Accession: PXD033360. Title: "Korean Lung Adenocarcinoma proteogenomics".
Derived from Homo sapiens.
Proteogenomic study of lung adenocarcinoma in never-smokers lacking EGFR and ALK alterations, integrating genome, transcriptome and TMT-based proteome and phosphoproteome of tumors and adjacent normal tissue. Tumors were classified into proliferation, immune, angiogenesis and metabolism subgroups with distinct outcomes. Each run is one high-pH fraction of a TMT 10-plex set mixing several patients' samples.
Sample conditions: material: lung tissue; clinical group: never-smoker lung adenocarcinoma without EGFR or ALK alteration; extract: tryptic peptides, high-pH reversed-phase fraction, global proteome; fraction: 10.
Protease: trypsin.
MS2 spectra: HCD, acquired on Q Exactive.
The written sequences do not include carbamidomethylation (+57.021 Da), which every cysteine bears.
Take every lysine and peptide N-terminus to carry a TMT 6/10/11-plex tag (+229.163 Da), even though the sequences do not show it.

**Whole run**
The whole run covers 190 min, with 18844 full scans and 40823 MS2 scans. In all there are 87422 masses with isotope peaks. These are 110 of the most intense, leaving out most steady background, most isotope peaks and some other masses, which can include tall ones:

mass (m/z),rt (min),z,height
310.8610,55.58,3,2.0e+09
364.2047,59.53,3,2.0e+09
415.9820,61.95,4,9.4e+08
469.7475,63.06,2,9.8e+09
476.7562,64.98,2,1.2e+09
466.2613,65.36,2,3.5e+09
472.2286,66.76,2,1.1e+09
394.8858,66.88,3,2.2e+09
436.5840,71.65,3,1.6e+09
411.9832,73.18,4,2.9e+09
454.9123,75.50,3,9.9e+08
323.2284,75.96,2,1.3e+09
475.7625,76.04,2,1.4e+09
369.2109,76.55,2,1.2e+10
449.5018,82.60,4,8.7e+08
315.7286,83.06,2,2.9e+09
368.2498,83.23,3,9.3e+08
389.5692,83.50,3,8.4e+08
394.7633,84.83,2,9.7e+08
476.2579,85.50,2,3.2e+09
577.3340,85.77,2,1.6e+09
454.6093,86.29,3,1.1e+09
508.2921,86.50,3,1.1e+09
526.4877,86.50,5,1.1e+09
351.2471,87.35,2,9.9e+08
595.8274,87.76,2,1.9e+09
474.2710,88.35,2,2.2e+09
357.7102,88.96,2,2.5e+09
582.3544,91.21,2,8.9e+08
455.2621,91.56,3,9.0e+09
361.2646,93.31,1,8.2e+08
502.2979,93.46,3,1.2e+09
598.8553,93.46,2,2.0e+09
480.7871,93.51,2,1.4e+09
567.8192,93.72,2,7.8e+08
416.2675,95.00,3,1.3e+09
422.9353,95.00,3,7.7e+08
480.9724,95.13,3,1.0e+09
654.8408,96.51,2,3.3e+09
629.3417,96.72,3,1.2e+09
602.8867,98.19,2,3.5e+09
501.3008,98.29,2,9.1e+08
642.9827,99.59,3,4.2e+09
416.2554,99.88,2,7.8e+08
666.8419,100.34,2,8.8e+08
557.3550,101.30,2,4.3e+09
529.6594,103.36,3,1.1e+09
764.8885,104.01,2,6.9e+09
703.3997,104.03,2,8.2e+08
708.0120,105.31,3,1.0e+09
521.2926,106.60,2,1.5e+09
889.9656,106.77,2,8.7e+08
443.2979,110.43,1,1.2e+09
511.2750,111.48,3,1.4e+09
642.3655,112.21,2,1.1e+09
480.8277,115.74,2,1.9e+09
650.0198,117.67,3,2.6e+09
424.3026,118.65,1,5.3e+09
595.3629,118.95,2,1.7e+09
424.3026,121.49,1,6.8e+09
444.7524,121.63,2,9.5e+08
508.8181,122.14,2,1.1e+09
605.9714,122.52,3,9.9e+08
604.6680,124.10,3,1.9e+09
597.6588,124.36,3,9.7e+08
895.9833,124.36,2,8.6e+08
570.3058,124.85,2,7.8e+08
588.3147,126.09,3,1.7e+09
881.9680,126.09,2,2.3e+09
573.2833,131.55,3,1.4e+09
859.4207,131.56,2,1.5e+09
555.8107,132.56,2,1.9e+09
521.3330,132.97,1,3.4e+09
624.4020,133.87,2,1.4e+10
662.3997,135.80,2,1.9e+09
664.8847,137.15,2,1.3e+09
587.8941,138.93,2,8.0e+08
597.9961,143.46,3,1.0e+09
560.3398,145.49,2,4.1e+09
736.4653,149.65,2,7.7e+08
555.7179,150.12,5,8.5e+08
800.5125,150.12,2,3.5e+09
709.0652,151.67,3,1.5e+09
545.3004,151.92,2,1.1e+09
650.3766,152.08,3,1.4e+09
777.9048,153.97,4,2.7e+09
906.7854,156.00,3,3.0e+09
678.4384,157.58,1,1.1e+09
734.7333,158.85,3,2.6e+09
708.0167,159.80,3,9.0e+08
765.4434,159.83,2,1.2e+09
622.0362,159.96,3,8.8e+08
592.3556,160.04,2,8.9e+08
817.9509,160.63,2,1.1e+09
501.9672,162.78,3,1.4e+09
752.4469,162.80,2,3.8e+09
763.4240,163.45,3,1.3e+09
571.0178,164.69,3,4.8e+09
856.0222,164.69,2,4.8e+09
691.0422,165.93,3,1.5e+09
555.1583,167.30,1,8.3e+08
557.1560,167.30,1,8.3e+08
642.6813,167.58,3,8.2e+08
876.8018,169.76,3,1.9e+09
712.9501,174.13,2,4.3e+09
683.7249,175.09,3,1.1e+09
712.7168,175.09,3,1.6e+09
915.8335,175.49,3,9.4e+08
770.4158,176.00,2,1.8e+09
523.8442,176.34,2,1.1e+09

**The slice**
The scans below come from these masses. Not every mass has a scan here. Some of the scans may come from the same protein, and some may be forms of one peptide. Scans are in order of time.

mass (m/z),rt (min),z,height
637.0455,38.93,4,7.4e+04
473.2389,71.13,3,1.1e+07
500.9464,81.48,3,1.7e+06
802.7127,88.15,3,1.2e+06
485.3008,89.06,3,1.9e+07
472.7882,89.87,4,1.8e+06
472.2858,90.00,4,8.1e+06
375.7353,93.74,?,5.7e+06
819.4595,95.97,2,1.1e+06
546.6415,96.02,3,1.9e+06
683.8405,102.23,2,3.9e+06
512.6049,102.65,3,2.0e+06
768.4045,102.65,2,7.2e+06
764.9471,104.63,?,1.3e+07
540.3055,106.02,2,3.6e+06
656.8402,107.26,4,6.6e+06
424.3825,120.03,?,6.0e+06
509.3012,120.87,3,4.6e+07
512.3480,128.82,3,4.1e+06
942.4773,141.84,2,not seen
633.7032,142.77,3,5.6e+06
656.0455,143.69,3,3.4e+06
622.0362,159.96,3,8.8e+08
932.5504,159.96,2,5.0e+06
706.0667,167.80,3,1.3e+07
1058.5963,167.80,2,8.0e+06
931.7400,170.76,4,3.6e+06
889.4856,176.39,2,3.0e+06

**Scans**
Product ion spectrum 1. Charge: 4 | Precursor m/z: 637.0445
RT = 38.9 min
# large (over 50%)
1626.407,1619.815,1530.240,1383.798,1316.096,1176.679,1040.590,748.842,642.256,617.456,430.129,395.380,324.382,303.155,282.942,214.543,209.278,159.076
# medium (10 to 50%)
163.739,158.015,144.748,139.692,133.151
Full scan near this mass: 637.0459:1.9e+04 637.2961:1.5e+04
Putative IDs: unassigned

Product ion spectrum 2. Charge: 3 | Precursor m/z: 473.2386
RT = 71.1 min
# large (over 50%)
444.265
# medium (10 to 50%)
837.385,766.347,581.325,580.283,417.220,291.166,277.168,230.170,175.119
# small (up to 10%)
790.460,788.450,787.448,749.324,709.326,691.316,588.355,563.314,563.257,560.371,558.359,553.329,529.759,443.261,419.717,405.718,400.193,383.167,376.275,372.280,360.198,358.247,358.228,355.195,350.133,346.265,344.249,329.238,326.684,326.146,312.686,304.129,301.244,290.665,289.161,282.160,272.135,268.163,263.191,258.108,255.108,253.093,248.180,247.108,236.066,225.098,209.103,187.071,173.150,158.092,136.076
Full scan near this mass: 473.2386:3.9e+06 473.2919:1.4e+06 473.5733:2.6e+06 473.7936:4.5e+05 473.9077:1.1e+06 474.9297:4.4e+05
Putative IDs:
#1 VDHAGEYGANR: 99%
Explained peaks:
- imm(Y), 136.076
- y1-NH3, 158.092
- y1, 175.119
- internal-GE, 187.071
- internal-HA, 209.103
- internal-DH-CO, 225.098
- whole tag, 230.170
- internal-DH, 253.093
- internal-AGE, 258.108
- y2-NH3, 272.135
- b3-H2O²⁺, 282.160
- y2, 289.161
- b3²⁺, 291.166
- a1, 301.244
- b4²⁺, 326.684
- b1, 329.238
- internal-GEY, 350.133
- b5²⁺, 355.195
- y3, 360.198
- y4-NH3, 400.193
- y4, 417.220
- b6²⁺, 419.717
- b2, 444.265
- b8²⁺, 529.759
- a3, 553.329
- y5-NH3, 563.257
- b3-H2O, 563.314
- y5, 580.283
- b3, 581.325
- y6-H2O, 691.316
- y6, 709.326
- y7-NH3, 749.324
- y7, 766.347
- y8, 837.385

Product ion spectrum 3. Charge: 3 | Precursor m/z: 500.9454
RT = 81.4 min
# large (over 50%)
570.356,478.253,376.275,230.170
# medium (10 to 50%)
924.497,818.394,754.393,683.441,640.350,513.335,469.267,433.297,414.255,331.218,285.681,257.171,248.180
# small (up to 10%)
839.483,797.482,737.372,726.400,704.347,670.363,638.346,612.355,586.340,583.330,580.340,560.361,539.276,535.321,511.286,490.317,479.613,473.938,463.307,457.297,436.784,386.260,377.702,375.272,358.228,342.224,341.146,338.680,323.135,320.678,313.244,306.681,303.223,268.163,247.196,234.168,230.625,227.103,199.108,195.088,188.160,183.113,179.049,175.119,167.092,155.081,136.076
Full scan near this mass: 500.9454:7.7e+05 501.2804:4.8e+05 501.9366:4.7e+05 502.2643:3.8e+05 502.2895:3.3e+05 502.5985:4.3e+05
Putative IDs:
#1 TM[Oxidation]PENLGHK: 99%
Explained peaks:
- internal-GH-CO, 167.092
- internal-GH, 195.088
- internal-PE-CO, 199.108
- internal-PE, 227.103
- whole tag, 230.170
- y2²⁺, 257.171
- y3²⁺, 285.681
- a1, 303.223
- internal-PEN-H2O, 323.135
- b1, 331.218
- internal-PEN, 341.146
- y4²⁺, 342.224
- y1, 376.275
- b2-CH4SO, 414.255
- b2, 478.253
- prec-CH4SO³⁺, 479.613
- y2, 513.335
- y3, 570.356
- b4-CH4SO, 640.350
- y4, 683.441
- b4, 704.347
- b5-CH4SO, 754.393
- y5, 797.482
- b5, 818.394
- b7-CH4SO, 924.497

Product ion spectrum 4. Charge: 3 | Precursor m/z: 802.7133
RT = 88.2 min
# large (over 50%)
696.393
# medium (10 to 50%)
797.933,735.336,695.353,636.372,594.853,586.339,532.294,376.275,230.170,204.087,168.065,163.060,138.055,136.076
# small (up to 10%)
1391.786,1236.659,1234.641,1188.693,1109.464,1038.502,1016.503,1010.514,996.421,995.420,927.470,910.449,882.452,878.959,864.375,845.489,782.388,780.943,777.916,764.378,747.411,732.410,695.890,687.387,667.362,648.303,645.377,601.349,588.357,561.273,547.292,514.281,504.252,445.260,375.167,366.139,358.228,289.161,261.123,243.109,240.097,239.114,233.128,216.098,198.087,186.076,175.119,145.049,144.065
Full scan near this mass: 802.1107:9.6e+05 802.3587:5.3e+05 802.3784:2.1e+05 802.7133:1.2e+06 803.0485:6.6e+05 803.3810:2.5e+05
Putative IDs:
#1 N[Glycan:HexNAc2Hex5]LSGPDK via the M+1 peak: 90%
Explained peaks:
- oxonium HexNAc fragment, 138.055
- oxonium HexNAc fragment, 144.065
- oxonium HexNAc-2H2O, 168.065
- oxonium HexNAc-H2O, 186.076
- oxonium HexNAc, 204.087
- whole tag, 230.170
- oxonium HexHexNAc, 366.139
- y1, 376.275
- Y2³⁺, 532.294
- y3, 588.357
- Y0²⁺, 594.853
- b4, 601.349
- y4, 645.377
- Y1²⁺, 696.393
- y5, 732.410
- Y2²⁺, 797.933
- y6, 845.489
- Y3²⁺, 878.959
- Y0, 1188.693
- Y1, 1391.786

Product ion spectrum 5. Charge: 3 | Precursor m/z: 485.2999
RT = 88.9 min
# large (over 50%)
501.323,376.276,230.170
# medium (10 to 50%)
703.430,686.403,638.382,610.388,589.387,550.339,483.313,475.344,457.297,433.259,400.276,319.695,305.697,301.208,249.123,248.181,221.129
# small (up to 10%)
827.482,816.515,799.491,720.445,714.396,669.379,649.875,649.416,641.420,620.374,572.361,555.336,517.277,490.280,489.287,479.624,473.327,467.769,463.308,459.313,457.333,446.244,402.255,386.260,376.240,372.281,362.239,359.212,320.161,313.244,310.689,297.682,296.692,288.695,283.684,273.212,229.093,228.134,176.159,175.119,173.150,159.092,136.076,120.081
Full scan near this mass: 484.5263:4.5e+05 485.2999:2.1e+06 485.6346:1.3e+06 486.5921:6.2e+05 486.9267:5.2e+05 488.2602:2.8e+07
Putative IDs:
#1 AVTHLNNVK: 99%
Explained peaks:
- internal-LN, 228.134
- internal-NN, 229.093
- whole tag, 230.170
- a1, 273.212
- b1, 301.208
- b4-H2O²⁺, 310.689
- b4²⁺, 319.695
- a2, 372.281
- b5²⁺, 376.240
- y1, 376.276
- b2, 400.276
- b6²⁺, 433.259
- y2-H2O, 457.333
- a3, 473.327
- y2, 475.344
- prec-NH3³⁺, 479.624
- b3-H2O, 483.313
- b7²⁺, 490.280
- b3, 501.323
- y3-NH3, 572.361
- y3, 589.387
- a4, 610.388
- b4-H2O, 620.374
- b4, 638.382
- y4-NH3, 686.403
- y4, 703.430
- y5-NH3, 799.491
- y5, 816.515

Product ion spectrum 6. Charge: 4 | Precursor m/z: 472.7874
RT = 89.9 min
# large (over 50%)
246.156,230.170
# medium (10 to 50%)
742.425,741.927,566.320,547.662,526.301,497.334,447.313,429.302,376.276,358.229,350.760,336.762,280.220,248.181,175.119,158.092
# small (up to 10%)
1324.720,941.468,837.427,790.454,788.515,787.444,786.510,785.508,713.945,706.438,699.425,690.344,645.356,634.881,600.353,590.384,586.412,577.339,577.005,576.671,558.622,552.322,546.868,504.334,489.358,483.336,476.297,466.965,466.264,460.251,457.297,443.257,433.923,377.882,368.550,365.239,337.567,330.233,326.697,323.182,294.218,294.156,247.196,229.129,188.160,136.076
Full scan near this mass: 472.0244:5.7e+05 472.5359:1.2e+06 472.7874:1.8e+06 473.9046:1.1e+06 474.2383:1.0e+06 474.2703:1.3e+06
Putative IDs:
#1 KIPGRVSTEVDAR via the M+2 peak: 99%
Explained peaks:
- y1-NH3, 158.092
- y1, 175.119
- y2-NH3, 229.129
- whole tag, 230.170
- y2, 246.156
- b1²⁺, 294.218
- b5³⁺, 337.567
- b2²⁺, 350.760
- y4, 460.251
- b9³⁺, 476.297
- b5-NH3²⁺, 497.334
- b6-NH3²⁺, 546.868
- b11³⁺, 547.662
- b7-NH3²⁺, 590.384
- y6, 690.344
- b9²⁺, 713.945

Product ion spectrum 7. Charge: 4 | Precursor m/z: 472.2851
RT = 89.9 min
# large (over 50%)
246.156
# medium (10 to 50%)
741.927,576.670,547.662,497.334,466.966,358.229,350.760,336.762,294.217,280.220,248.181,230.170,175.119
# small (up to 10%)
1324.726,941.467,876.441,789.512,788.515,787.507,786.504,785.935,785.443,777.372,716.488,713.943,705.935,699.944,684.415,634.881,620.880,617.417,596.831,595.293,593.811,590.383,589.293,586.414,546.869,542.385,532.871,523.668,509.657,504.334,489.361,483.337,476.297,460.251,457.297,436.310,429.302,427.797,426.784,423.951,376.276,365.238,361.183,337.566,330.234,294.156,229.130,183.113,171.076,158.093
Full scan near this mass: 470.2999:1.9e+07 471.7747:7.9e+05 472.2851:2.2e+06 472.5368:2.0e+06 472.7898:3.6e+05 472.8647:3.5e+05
Putative IDs:
#1 KIPGRVSTEVDAR: 99%
Explained peaks:
- y1-NH3, 158.093
- y1, 175.119
- y2-NH3, 229.130
- whole tag, 230.170
- y2, 246.156
- b1²⁺, 294.217
- b5³⁺, 337.566
- b2²⁺, 350.760
- y3, 361.183
- b4²⁺, 427.797
- y4, 460.251
- b9³⁺, 476.297
- b5-NH3²⁺, 497.334
- b6-NH3²⁺, 546.869
- b11³⁺, 547.662
- y5, 589.293
- b7-NH3²⁺, 590.383
- y11²⁺, 593.811
- b9²⁺, 713.943
- y7, 777.372
- y8, 876.441

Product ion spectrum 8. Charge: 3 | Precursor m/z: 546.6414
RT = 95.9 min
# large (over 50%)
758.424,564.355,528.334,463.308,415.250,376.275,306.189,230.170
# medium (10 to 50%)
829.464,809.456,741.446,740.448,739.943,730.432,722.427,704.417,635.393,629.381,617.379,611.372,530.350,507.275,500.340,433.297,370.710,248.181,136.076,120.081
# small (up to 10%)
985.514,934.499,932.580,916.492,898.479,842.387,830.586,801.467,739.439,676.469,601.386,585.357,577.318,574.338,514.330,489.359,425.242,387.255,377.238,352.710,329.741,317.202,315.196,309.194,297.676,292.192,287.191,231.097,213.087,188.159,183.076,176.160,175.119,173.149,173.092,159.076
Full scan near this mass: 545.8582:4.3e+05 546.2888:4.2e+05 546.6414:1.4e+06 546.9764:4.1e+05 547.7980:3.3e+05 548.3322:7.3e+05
Putative IDs:
#1 GQLTEASSATSK: 99%
Explained peaks:
- internal-AS, 159.076
- internal-AT, 173.092
- internal-TE-H2O, 213.087
- whole tag, 230.170
- internal-TE, 231.097
- b1, 287.191
- y4-H2O²⁺, 309.194
- y5-H2O²⁺, 352.710
- y1, 376.275
- a2, 387.255
- b2, 415.250
- y2, 463.308
- a3, 500.340
- b3, 528.334
- y3, 564.355
- a4, 601.386
- b4-H2O, 611.372
- y4-H2O, 617.379
- b4, 629.381
- y4, 635.393
- y5-H2O, 704.417
- y5, 722.427
- a5, 730.432
- b5, 758.424
- a6, 801.467
- y6, 809.456
- b6, 829.464
- b7-H2O, 898.479
- b7, 916.492
- b8-H2O, 985.514

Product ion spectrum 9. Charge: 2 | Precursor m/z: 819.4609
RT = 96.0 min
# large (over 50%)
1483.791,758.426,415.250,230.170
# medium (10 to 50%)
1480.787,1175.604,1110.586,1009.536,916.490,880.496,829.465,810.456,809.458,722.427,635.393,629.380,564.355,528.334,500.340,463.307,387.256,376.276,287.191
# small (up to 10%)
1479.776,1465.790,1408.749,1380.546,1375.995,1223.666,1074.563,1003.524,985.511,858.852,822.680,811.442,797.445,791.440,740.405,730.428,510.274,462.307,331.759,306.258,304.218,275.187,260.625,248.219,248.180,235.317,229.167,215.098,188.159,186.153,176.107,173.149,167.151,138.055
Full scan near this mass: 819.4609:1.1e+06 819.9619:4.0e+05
The same neutral mass as scan 8, in a different charge state and at about the same time. Recurring here: scan 8's b6, b7, y1, y2, y3, y4, y5 and y6.
Putative IDs:
#1 GQLTEASSATSK: 99%
Explained peaks:
- whole tag, 230.170
- b1, 287.191
- y1, 376.276
- a2, 387.256
- b2, 415.250
- y2, 463.307
- a3, 500.340
- b3, 528.334
- y3, 564.355
- b4, 629.380
- y4, 635.393
- y5, 722.427
- a5, 730.428
- b5-H2O, 740.405
- b5, 758.426
- y6-H2O, 791.440
- y6, 809.458
- prec-H2O²⁺, 810.456
- b6-H2O, 811.442
- b6, 829.465
- y7, 880.496
- b7, 916.490
- b8-H2O, 985.511
- b8, 1003.524
- y8, 1009.536
- b9, 1074.563
- y9, 1110.586
- b10, 1175.604
- y10, 1223.666

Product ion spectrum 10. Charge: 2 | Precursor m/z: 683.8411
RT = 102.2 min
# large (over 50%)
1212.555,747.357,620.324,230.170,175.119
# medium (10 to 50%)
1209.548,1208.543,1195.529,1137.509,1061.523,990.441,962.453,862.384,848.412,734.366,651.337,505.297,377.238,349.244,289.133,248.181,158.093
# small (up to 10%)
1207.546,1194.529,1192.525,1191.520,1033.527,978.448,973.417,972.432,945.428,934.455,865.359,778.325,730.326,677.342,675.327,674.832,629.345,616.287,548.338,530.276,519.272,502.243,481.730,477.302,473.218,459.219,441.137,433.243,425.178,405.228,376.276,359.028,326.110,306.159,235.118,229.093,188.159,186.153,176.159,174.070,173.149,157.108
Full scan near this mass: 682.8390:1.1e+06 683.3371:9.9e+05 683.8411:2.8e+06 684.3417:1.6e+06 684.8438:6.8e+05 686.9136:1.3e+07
Putative IDs:
#1 FQDGGNNVMR: 99%
Explained peaks:
- y1-H2O, 157.108
- y1-NH3, 158.093
- y1, 175.119
- internal-NN, 229.093
- whole tag, 230.170
- y2-NH3, 289.133
- y2, 306.159
- a1, 349.244
- b1, 377.238
- y3, 405.228
- a2, 477.302
- y4-NH3, 502.243
- b2, 505.297
- y4, 519.272
- y5-NH3, 616.287
- b3, 620.324
- prec-H2O²⁺, 674.832
- prec-NH3²⁺, 675.327
- b4, 677.342
- y7-NH3, 730.326
- b5, 734.366
- y7, 747.357
- b6, 848.412
- y8, 862.384
- a7, 934.455
- b7-NH3, 945.428
- b7, 962.453
- y9-H2O, 972.432
- y9-NH3, 973.417
- y9, 990.441
- a8, 1033.527
- b8, 1061.523

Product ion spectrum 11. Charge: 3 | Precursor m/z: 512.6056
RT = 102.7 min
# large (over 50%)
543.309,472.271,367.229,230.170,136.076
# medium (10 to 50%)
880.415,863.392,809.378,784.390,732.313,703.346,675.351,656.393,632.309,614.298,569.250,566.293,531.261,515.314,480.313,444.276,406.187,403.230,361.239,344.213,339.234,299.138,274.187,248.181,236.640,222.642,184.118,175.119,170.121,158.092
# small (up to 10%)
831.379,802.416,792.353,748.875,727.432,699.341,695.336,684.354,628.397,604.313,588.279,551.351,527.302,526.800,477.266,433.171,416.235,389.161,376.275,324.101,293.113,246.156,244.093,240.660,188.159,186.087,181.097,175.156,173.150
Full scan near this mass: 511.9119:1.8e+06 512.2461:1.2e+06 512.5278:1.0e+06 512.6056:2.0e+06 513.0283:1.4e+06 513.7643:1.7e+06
Putative IDs:
#1 NQAIANEYEVR: 99%
Explained peaks:
- imm(Y), 136.076
- y1-NH3, 158.092
- y1, 175.119
- internal-AN, 186.087
- whole tag, 230.170
- internal-NE, 244.093
- y2, 274.187
- internal-EY, 293.113
- b1, 344.213
- y3, 403.230
- a2, 444.276
- b2, 472.271
- a3, 515.314
- b3, 543.309
- y4, 566.293
- a4, 628.397
- b4, 656.393
- y5, 695.336
- b5, 727.432
- y6-NH3, 792.353
- y6, 809.378
- y7-NH3, 863.392
- y7, 880.415

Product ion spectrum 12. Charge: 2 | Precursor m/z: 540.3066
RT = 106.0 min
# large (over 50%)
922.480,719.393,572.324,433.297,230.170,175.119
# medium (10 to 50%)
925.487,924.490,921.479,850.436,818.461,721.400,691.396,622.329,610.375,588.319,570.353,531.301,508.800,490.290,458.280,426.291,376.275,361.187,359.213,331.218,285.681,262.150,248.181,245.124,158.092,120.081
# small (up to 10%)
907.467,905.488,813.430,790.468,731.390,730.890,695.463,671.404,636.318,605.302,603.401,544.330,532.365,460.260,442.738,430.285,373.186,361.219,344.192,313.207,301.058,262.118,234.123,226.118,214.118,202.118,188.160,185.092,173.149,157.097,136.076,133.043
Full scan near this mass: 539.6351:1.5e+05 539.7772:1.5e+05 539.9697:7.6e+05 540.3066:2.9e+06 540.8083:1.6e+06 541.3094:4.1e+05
Putative IDs:
#1 EVNFVSR: 99%
Explained peaks:
- imm(F), 120.081
- y1-NH3, 158.092
- y1, 175.119
- internal-VN, 214.118
- whole tag, 230.170
- internal-NF-CO, 234.123
- y2-NH3, 245.124
- internal-NF, 262.118
- y2, 262.150
- a1, 331.218
- y3-NH3, 344.192
- b1, 359.213
- internal-VNF, 361.187
- y3, 361.219
- a2, 430.285
- b2, 458.280
- prec-H2O²⁺, 531.301
- a3, 544.330
- b3, 572.324
- y5-NH3, 605.302
- y5, 622.329
- a4, 691.396
- b4, 719.393
- y6, 721.400
- a5, 790.468
- b5, 818.461
- b6, 905.488

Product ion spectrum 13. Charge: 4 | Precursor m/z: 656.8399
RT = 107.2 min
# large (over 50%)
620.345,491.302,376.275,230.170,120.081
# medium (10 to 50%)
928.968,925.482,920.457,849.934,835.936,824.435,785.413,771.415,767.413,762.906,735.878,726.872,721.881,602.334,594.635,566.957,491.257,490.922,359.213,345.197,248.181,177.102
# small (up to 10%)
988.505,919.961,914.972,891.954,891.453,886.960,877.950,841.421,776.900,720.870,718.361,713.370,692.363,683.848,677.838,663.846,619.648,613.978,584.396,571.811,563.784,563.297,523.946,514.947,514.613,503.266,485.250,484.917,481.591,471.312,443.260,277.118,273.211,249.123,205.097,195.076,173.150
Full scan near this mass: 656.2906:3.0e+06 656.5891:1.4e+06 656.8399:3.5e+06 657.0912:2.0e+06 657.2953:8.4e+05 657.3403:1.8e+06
Putative IDs:
#1 DLRRDEQPSGSVETGFEDK via the M+1 peak: 99%
Explained peaks:
- imm(F), 120.081
- internal-GF-CO, 177.102
- internal-GF, 205.097
- whole tag, 230.170
- internal-FE-CO, 249.123
- internal-FE, 277.118
- b1, 345.197
- y1, 376.275
- b5²⁺, 443.260
- b11³⁺, 490.922
- b11³⁺ isotope, 491.257
- y2, 491.302
- b12³⁺, 523.946
- b7-NH3²⁺, 563.297
- b13³⁺, 566.957
- b7²⁺, 571.811
- y3-H2O, 602.334
- b15³⁺, 619.648
- y3, 620.345
- b9²⁺, 663.846
- b10-NH3²⁺, 683.848
- b10²⁺, 692.363
- b11-H2O²⁺, 726.872
- b11²⁺, 735.878
- y4, 767.413
- b12-NH3²⁺, 776.900
- b12²⁺, 785.413
- y5, 824.435
- b13-NH3²⁺, 841.421
- b13²⁺, 849.934
- b14-H2O²⁺, 891.453
- b14-H2O²⁺ isotope, 891.954
- b15-H2O²⁺, 919.961
- b15-NH3²⁺, 920.457
- y6, 925.482
- b15²⁺, 928.968

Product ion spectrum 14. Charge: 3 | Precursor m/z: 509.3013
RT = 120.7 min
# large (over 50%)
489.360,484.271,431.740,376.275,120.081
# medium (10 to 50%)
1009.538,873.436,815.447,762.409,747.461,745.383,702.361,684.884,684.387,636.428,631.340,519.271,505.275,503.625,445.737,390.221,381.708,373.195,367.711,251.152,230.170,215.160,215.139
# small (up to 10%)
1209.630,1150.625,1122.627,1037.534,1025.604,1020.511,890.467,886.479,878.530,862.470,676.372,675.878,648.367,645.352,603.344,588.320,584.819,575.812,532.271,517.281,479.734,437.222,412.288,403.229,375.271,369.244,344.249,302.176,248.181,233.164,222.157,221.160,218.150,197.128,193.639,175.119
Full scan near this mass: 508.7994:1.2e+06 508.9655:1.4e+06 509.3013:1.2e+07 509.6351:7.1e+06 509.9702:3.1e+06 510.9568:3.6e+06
Putative IDs:
#1 RDFNQFIK: 99%
Explained peaks:
- imm(F), 120.081
- b1²⁺, 193.639
- whole tag, 230.170
- b2²⁺, 251.152
- b4-NH3²⁺, 373.195
- y1, 376.275
- b4²⁺, 381.708
- b5-NH3²⁺, 437.222
- b5²⁺, 445.737
- b2-NH3, 484.271
- y2, 489.360
- prec-NH3³⁺, 503.625
- b6²⁺, 519.271
- b7²⁺, 575.812
- b3-NH3, 631.340
- y3, 636.428
- b3, 648.367
- b4-NH3, 745.383
- y4-NH3, 747.461
- b4, 762.409
- a5, 862.470
- b5-NH3, 873.436
- y5, 878.530
- b5, 890.467
- a6, 1009.538
- b6-NH3, 1020.511
- y6, 1025.604
- b6, 1037.534
- a7, 1122.627
- b7, 1150.625

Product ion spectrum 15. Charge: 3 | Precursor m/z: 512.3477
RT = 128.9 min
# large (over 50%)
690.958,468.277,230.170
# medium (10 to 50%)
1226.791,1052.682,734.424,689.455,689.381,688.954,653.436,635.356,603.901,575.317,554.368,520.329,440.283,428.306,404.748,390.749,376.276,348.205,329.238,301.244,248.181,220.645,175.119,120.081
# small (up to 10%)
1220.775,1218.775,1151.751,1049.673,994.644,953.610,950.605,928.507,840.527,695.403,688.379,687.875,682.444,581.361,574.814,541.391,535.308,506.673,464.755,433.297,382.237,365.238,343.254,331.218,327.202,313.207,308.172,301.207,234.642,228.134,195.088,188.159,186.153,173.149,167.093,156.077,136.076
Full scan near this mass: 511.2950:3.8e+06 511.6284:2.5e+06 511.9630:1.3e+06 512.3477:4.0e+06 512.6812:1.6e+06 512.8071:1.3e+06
Putative IDs:
#1 VVINFKK: 95%
Explained peaks:
- imm(F), 120.081
- whole tag, 230.170
- a1, 301.244
- b1, 329.238
- y1, 376.276
- b2, 428.306
- prec-NH3³⁺, 506.673
- b3, 541.391
- y5²⁺, 554.368
- y6²⁺, 603.901
- y4, 994.644

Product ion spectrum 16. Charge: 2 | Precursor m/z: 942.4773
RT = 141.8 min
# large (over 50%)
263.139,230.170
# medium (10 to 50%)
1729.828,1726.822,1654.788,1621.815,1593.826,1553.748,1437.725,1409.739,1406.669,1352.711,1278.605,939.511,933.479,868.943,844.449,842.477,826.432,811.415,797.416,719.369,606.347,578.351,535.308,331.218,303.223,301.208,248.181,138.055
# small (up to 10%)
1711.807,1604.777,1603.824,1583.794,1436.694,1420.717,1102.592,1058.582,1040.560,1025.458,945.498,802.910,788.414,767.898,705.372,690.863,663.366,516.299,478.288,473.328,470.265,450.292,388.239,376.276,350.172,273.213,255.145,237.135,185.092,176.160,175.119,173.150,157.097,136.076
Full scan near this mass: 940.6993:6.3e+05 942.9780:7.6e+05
Putative IDs:
#1 TFGAPRPYSSSGPSPF: 99%
Explained peaks:
- imm(Y), 136.076
- internal-PS-CO, 157.097
- internal-PS, 185.092
- whole tag, 230.170
- y2, 263.139
- a1, 303.223
- b1, 331.218
- y3, 350.172
- a2, 450.292
- b2, 478.288
- b3, 535.308
- a4, 578.351
- b4, 606.347
- b11²⁺, 690.863
- b12²⁺, 719.369
- b13²⁺, 767.898
- b14²⁺, 811.415
- b6-NH3, 842.477
- prec-H2O²⁺, 933.479
- y10, 1025.458
- b8-NH3, 1102.592
- y12, 1278.605
- y14, 1406.669
- a12, 1409.739
- b12-NH3, 1420.717
- b12, 1437.725
- y15, 1553.748
- a14, 1593.826
- b14-H2O, 1603.824
- b14-NH3, 1604.777
- b14, 1621.815

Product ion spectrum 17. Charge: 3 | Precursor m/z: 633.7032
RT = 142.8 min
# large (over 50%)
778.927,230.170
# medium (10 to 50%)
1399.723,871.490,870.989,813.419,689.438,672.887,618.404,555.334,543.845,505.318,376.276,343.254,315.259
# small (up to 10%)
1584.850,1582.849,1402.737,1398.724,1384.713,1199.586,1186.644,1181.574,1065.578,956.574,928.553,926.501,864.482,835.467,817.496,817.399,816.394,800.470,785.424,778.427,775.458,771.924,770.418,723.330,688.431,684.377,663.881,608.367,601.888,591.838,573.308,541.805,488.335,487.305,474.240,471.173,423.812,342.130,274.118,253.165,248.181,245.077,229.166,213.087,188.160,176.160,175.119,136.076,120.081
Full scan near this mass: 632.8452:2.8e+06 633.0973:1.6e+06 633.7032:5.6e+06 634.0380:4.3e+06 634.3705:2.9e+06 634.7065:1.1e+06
Putative IDs:
#1 IPDEELRQALEK: 99%
Explained peaks:
- internal-PD, 213.087
- whole tag, 230.170
- internal-DE, 245.077
- y2²⁺, 253.165
- a1, 315.259
- internal-PDE, 342.130
- b1, 343.254
- y1, 376.276
- internal-PDEE, 471.173
- y6²⁺, 487.305
- y2, 505.318
- b7²⁺, 541.805
- y7²⁺, 543.845
- b3, 555.334
- y8²⁺, 608.367
- y3, 618.404
- y9-H2O²⁺, 663.881
- y9²⁺, 672.887
- b4, 684.377
- y4, 689.438
- y11-NH3²⁺, 770.418
- y11²⁺, 778.927
- a5, 785.424
- y5-NH3, 800.470
- b5, 813.419
- y5, 817.496
- b6, 926.501
- y6-NH3, 956.574
- b7-NH3, 1065.578

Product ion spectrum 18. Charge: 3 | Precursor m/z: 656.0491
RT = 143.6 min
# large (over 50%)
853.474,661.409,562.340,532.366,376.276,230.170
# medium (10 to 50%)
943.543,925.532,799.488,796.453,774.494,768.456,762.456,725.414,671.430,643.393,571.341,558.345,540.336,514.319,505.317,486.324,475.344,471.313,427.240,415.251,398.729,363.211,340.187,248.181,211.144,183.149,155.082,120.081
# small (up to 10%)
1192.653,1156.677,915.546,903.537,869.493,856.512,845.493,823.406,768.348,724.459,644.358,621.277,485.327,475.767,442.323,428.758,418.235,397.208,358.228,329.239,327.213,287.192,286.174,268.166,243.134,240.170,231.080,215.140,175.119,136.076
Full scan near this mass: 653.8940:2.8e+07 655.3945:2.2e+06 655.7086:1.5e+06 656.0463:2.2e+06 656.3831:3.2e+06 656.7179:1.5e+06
Putative IDs:
#1 GQVGPGAGPLELEGVK: 99%
Explained peaks:
- internal-GP, 155.082
- internal-PL-CO, 183.149
- internal-PL, 211.144
- internal-LE-CO, 215.140
- whole tag, 230.170
- internal-LE, 243.134
- internal-GPL, 268.166
- b1, 287.192
- internal-PLE, 340.187
- y1, 376.276
- internal-GPLE, 397.208
- b2, 415.251
- y2, 475.344
- a3, 486.324
- b3, 514.319
- y3, 532.366
- b4, 571.341
- y4-H2O, 643.393
- y4, 661.409
- b6, 725.414
- a7, 768.456
- y5, 774.494
- b7, 796.453
- b8, 853.474
- y6, 903.537
- b11, 1192.653

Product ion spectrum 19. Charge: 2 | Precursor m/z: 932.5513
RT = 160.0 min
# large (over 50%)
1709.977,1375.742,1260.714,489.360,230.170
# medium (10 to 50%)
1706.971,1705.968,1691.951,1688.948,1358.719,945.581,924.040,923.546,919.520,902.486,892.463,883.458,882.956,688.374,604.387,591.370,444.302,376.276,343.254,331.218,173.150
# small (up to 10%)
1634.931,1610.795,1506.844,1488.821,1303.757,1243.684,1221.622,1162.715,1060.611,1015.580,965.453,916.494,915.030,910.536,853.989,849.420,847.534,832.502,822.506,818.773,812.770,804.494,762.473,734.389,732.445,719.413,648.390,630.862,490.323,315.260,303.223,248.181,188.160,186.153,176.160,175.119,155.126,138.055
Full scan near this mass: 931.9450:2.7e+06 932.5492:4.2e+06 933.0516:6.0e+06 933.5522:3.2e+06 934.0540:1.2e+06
Putative IDs:
#1 TLFGRDLLDDLK: 99%
Explained peaks:
- whole tag, 230.170
- a1, 303.223
- b1, 331.218
- y1, 376.276
- b2, 444.302
- y2, 489.360
- b3, 591.370
- y3, 604.387
- b9²⁺, 630.862
- b4, 648.390
- b10²⁺, 688.374
- y4, 719.413
- b5, 804.494
- y5, 832.502
- b6-NH3, 902.486
- b6, 919.520
- prec-H2O²⁺, 923.546
- prec-NH3²⁺, 924.040
- y6, 945.581
- b7-NH3, 1015.580
- y7, 1060.611
- b9-NH3, 1243.684
- b9, 1260.714
- b10-NH3, 1358.719
- b10, 1375.742
- b11, 1488.821

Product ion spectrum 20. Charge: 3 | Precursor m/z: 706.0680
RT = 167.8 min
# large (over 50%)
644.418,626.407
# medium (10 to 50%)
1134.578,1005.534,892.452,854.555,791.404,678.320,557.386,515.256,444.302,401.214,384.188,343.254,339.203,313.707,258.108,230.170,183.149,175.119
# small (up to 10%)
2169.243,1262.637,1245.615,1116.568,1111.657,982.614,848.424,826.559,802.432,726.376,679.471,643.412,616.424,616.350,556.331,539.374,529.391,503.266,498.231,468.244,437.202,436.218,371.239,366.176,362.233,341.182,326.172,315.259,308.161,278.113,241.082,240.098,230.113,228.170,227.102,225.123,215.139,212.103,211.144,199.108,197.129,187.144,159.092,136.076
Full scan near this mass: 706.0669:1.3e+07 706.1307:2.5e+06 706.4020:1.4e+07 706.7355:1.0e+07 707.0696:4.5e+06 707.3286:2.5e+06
Putative IDs:
#1 ITISPLQELTLYNPER: 99%
Explained peaks:
- imm(Y), 136.076
- y1, 175.119
- internal-PL-CO, 183.149
- internal-TI-CO, 187.144
- internal-TI-H2O, 197.129
- internal-PE-CO, 199.108
- internal-PL, 211.144
- internal-NP, 212.103
- internal-TI, 215.139
- internal-PE, 227.102
- internal-QE-CO, 230.113
- whole tag, 230.170
- internal-QE-H2O, 240.098
- internal-QE, 258.108
- internal-YN, 278.113
- a1, 315.259
- internal-PLQ, 339.203
- b1, 343.254
- y3-NH3, 384.188
- y3, 401.214
- b2, 444.302
- internal-PLQE, 468.244
- y4-NH3, 498.231
- y4, 515.256
- a3, 529.391
- b3-H2O, 539.374
- b3, 557.386
- a4, 616.424
- b4-H2O, 626.407
- b4, 644.418
- y5, 678.320
- y6, 791.404
- a6, 826.559
- b6, 854.555
- y7, 892.452
- b7, 982.614
- y8, 1005.534
- b8, 1111.657
- y9-H2O, 1116.568
- y9, 1134.578
- y10-NH3, 1245.615
- y10, 1262.637

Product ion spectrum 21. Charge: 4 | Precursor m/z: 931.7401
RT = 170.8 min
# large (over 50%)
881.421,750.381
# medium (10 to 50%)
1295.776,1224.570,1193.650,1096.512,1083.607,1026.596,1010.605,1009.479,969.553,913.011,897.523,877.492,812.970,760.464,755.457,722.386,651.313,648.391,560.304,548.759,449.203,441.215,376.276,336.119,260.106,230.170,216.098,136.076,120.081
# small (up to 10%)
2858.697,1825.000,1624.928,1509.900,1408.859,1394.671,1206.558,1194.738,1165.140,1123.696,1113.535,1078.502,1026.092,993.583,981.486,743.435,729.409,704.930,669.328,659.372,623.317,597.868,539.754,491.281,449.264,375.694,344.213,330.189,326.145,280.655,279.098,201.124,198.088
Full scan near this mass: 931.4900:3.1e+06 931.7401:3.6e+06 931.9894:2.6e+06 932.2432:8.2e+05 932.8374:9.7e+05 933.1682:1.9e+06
Putative IDs:
#1 NFCVMQSQIGYDILAEDTITALLHNNRK via the M+1 peak: 99%
Explained peaks:
- imm(F), 120.081
- imm(Y), 136.076
- internal-QS-H2O, 198.088
- internal-QS, 216.098
- whole tag, 230.170
- internal-CV, 260.106
- internal-YD, 279.098
- internal-GYD, 336.119
- b1, 344.213
- y1, 376.276
- internal-IGYD, 449.203
- y5²⁺, 449.264
- b2, 491.281
- y8²⁺, 597.868
- a3, 623.317
- y9²⁺, 648.391
- b3, 651.313
- y10²⁺, 704.930
- a4, 722.386
- y4-NH3, 743.435
- b4, 750.381
- y11²⁺, 755.457
- y4, 760.464
- y12²⁺, 812.970
- y13²⁺, 877.492
- b5, 881.421
- y5, 897.523
- y14²⁺, 913.011
- y15²⁺, 969.553
- a6, 981.486
- y6-NH3, 993.583
- b6, 1009.479
- y6, 1010.605
- y16²⁺, 1026.092
- y16²⁺ isotope, 1026.596
- b7-H2O, 1078.502
- y17²⁺, 1083.607
- b7, 1096.512
- y7, 1123.696
- y18²⁺, 1165.140
- y19²⁺, 1193.650
- y8, 1194.738
- b8-H2O, 1206.558
- b8, 1224.570
- y9, 1295.776
- b10, 1394.671
- y10, 1408.859
- y11, 1509.900
- y12, 1624.928
- y14, 1825.000

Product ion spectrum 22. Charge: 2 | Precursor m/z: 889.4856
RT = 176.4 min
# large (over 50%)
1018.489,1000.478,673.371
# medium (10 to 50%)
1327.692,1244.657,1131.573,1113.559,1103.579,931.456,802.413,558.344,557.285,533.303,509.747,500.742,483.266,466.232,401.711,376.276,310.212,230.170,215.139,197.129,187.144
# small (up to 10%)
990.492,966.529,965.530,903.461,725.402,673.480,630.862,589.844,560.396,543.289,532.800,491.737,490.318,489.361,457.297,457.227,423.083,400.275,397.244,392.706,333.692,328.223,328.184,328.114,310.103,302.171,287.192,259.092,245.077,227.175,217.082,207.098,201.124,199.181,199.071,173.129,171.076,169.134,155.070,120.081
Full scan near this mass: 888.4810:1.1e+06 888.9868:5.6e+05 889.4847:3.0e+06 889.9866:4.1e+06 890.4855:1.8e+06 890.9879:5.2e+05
Putative IDs:
#1 GLGTDEESILTLLTS: 99%
Explained peaks:
- internal-SI-CO, 173.129
- internal-LT-CO, 187.144
- internal-LT-H2O, 197.129
- internal-TD-H2O, 199.071
- internal-IL-CO, 199.181
- internal-SI, 201.124
- y2, 207.098
- internal-LT, 215.139
- internal-TD, 217.082
- internal-IL, 227.175
- whole tag, 230.170
- internal-DE, 245.077
- internal-EE, 259.092
- b1, 287.192
- y3-H2O, 302.171
- internal-ILT-H2O, 310.212
- internal-ILT, 328.223
- b2, 400.275
- b3, 457.297
- b4, 558.344
- b5, 673.371
- b6, 802.413
- a7, 903.461
- b7, 931.456
- a8, 990.492
- b8-H2O, 1000.478
- b8, 1018.489
- a9, 1103.579
- b9-H2O, 1113.559
- b9, 1131.573
- b10, 1244.657
- b11-H2O, 1327.692

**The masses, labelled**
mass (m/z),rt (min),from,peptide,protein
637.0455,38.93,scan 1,no label,-
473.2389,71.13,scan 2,VDHAGEYGANR,COQ7
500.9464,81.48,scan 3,TM[Oxidation]PENLGHK,OSBP
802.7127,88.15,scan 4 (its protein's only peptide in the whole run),N[Glycan:HexNAc2Hex5]LSGPDK via the M+1 peak,VASN (rests on one peptide)
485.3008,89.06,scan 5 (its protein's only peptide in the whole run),AVTHLNNVK,HNRNPLL (rests on one peptide)
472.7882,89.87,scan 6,KIPGRVSTEVDAR via the M+2 peak,TALDO1
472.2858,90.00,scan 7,KIPGRVSTEVDAR,TALDO1
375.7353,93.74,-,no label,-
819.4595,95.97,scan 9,GQLTEASSATSK,ITPR2
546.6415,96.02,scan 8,GQLTEASSATSK,ITPR2
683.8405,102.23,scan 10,FQDGGNNVMR,ITPR2
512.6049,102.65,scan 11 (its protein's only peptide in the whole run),NQAIANEYEVR,FAM98A (rests on one peptide)
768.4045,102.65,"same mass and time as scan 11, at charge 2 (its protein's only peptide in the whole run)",NQAIANEYEVR,FAM98A (rests on one peptide)
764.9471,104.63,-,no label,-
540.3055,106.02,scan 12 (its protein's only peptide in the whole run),EVNFVSR,N4BP1 (rests on one peptide)
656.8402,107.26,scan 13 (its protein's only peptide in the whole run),DLRRDEQPSGSVETGFEDK via the M+1 peak,MTPAP (rests on one peptide)
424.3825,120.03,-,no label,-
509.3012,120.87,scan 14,RDFNQFIK,SMARCA5 (or a close relative)
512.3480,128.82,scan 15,VVINFKK,COBLL1
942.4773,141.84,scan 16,TFGAPRPYSSSGPSPF,COBLL1
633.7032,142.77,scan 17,IPDEELRQALEK,SH3GL1 (or a close relative)
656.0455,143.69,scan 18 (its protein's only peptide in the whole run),GQVGPGAGPLELEGVK,VASN (rests on one peptide)
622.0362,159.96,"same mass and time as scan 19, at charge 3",TLFGRDLLDDLK,ANXA5
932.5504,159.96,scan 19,TLFGRDLLDDLK,ANXA5
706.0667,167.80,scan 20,ITISPLQELTLYNPER,IGF2BP3
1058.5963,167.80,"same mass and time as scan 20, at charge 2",ITISPLQELTLYNPER,IGF2BP3
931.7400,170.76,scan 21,NFCVMQSQIGYDILAEDTITALLHNNRK via the M+1 peak,ITPR2
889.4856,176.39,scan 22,GLGTDEESILTLLTS,ANXA5

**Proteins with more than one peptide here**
- Scans 4 and 18: 2 peptides of Vasorin (VASN, Q6EMK4). These scans cover residues 500-506 and 613-628 of its 673 residues.
- Scans 8, 9, 10 and 21: 3 peptides of Inositol 1,4,5-trisphosphate-gated calcium channel ITPR2 (ITPR2, Q14571). These scans cover residues 577-604, 910-919 and 1865-1876 of its 2701 residues.
- Scans 15 and 16: 2 peptides of Cordon-bleu protein-like 1 (COBLL1, Q53SF7). These scans cover residues 149-155 and 973-988 of its 1128 residues.
- Scans 19 and 22: 2 peptides of Annexin A5 (ANXA5, P08758). These scans cover residues 30-44 and 59-70 of its 320 residues.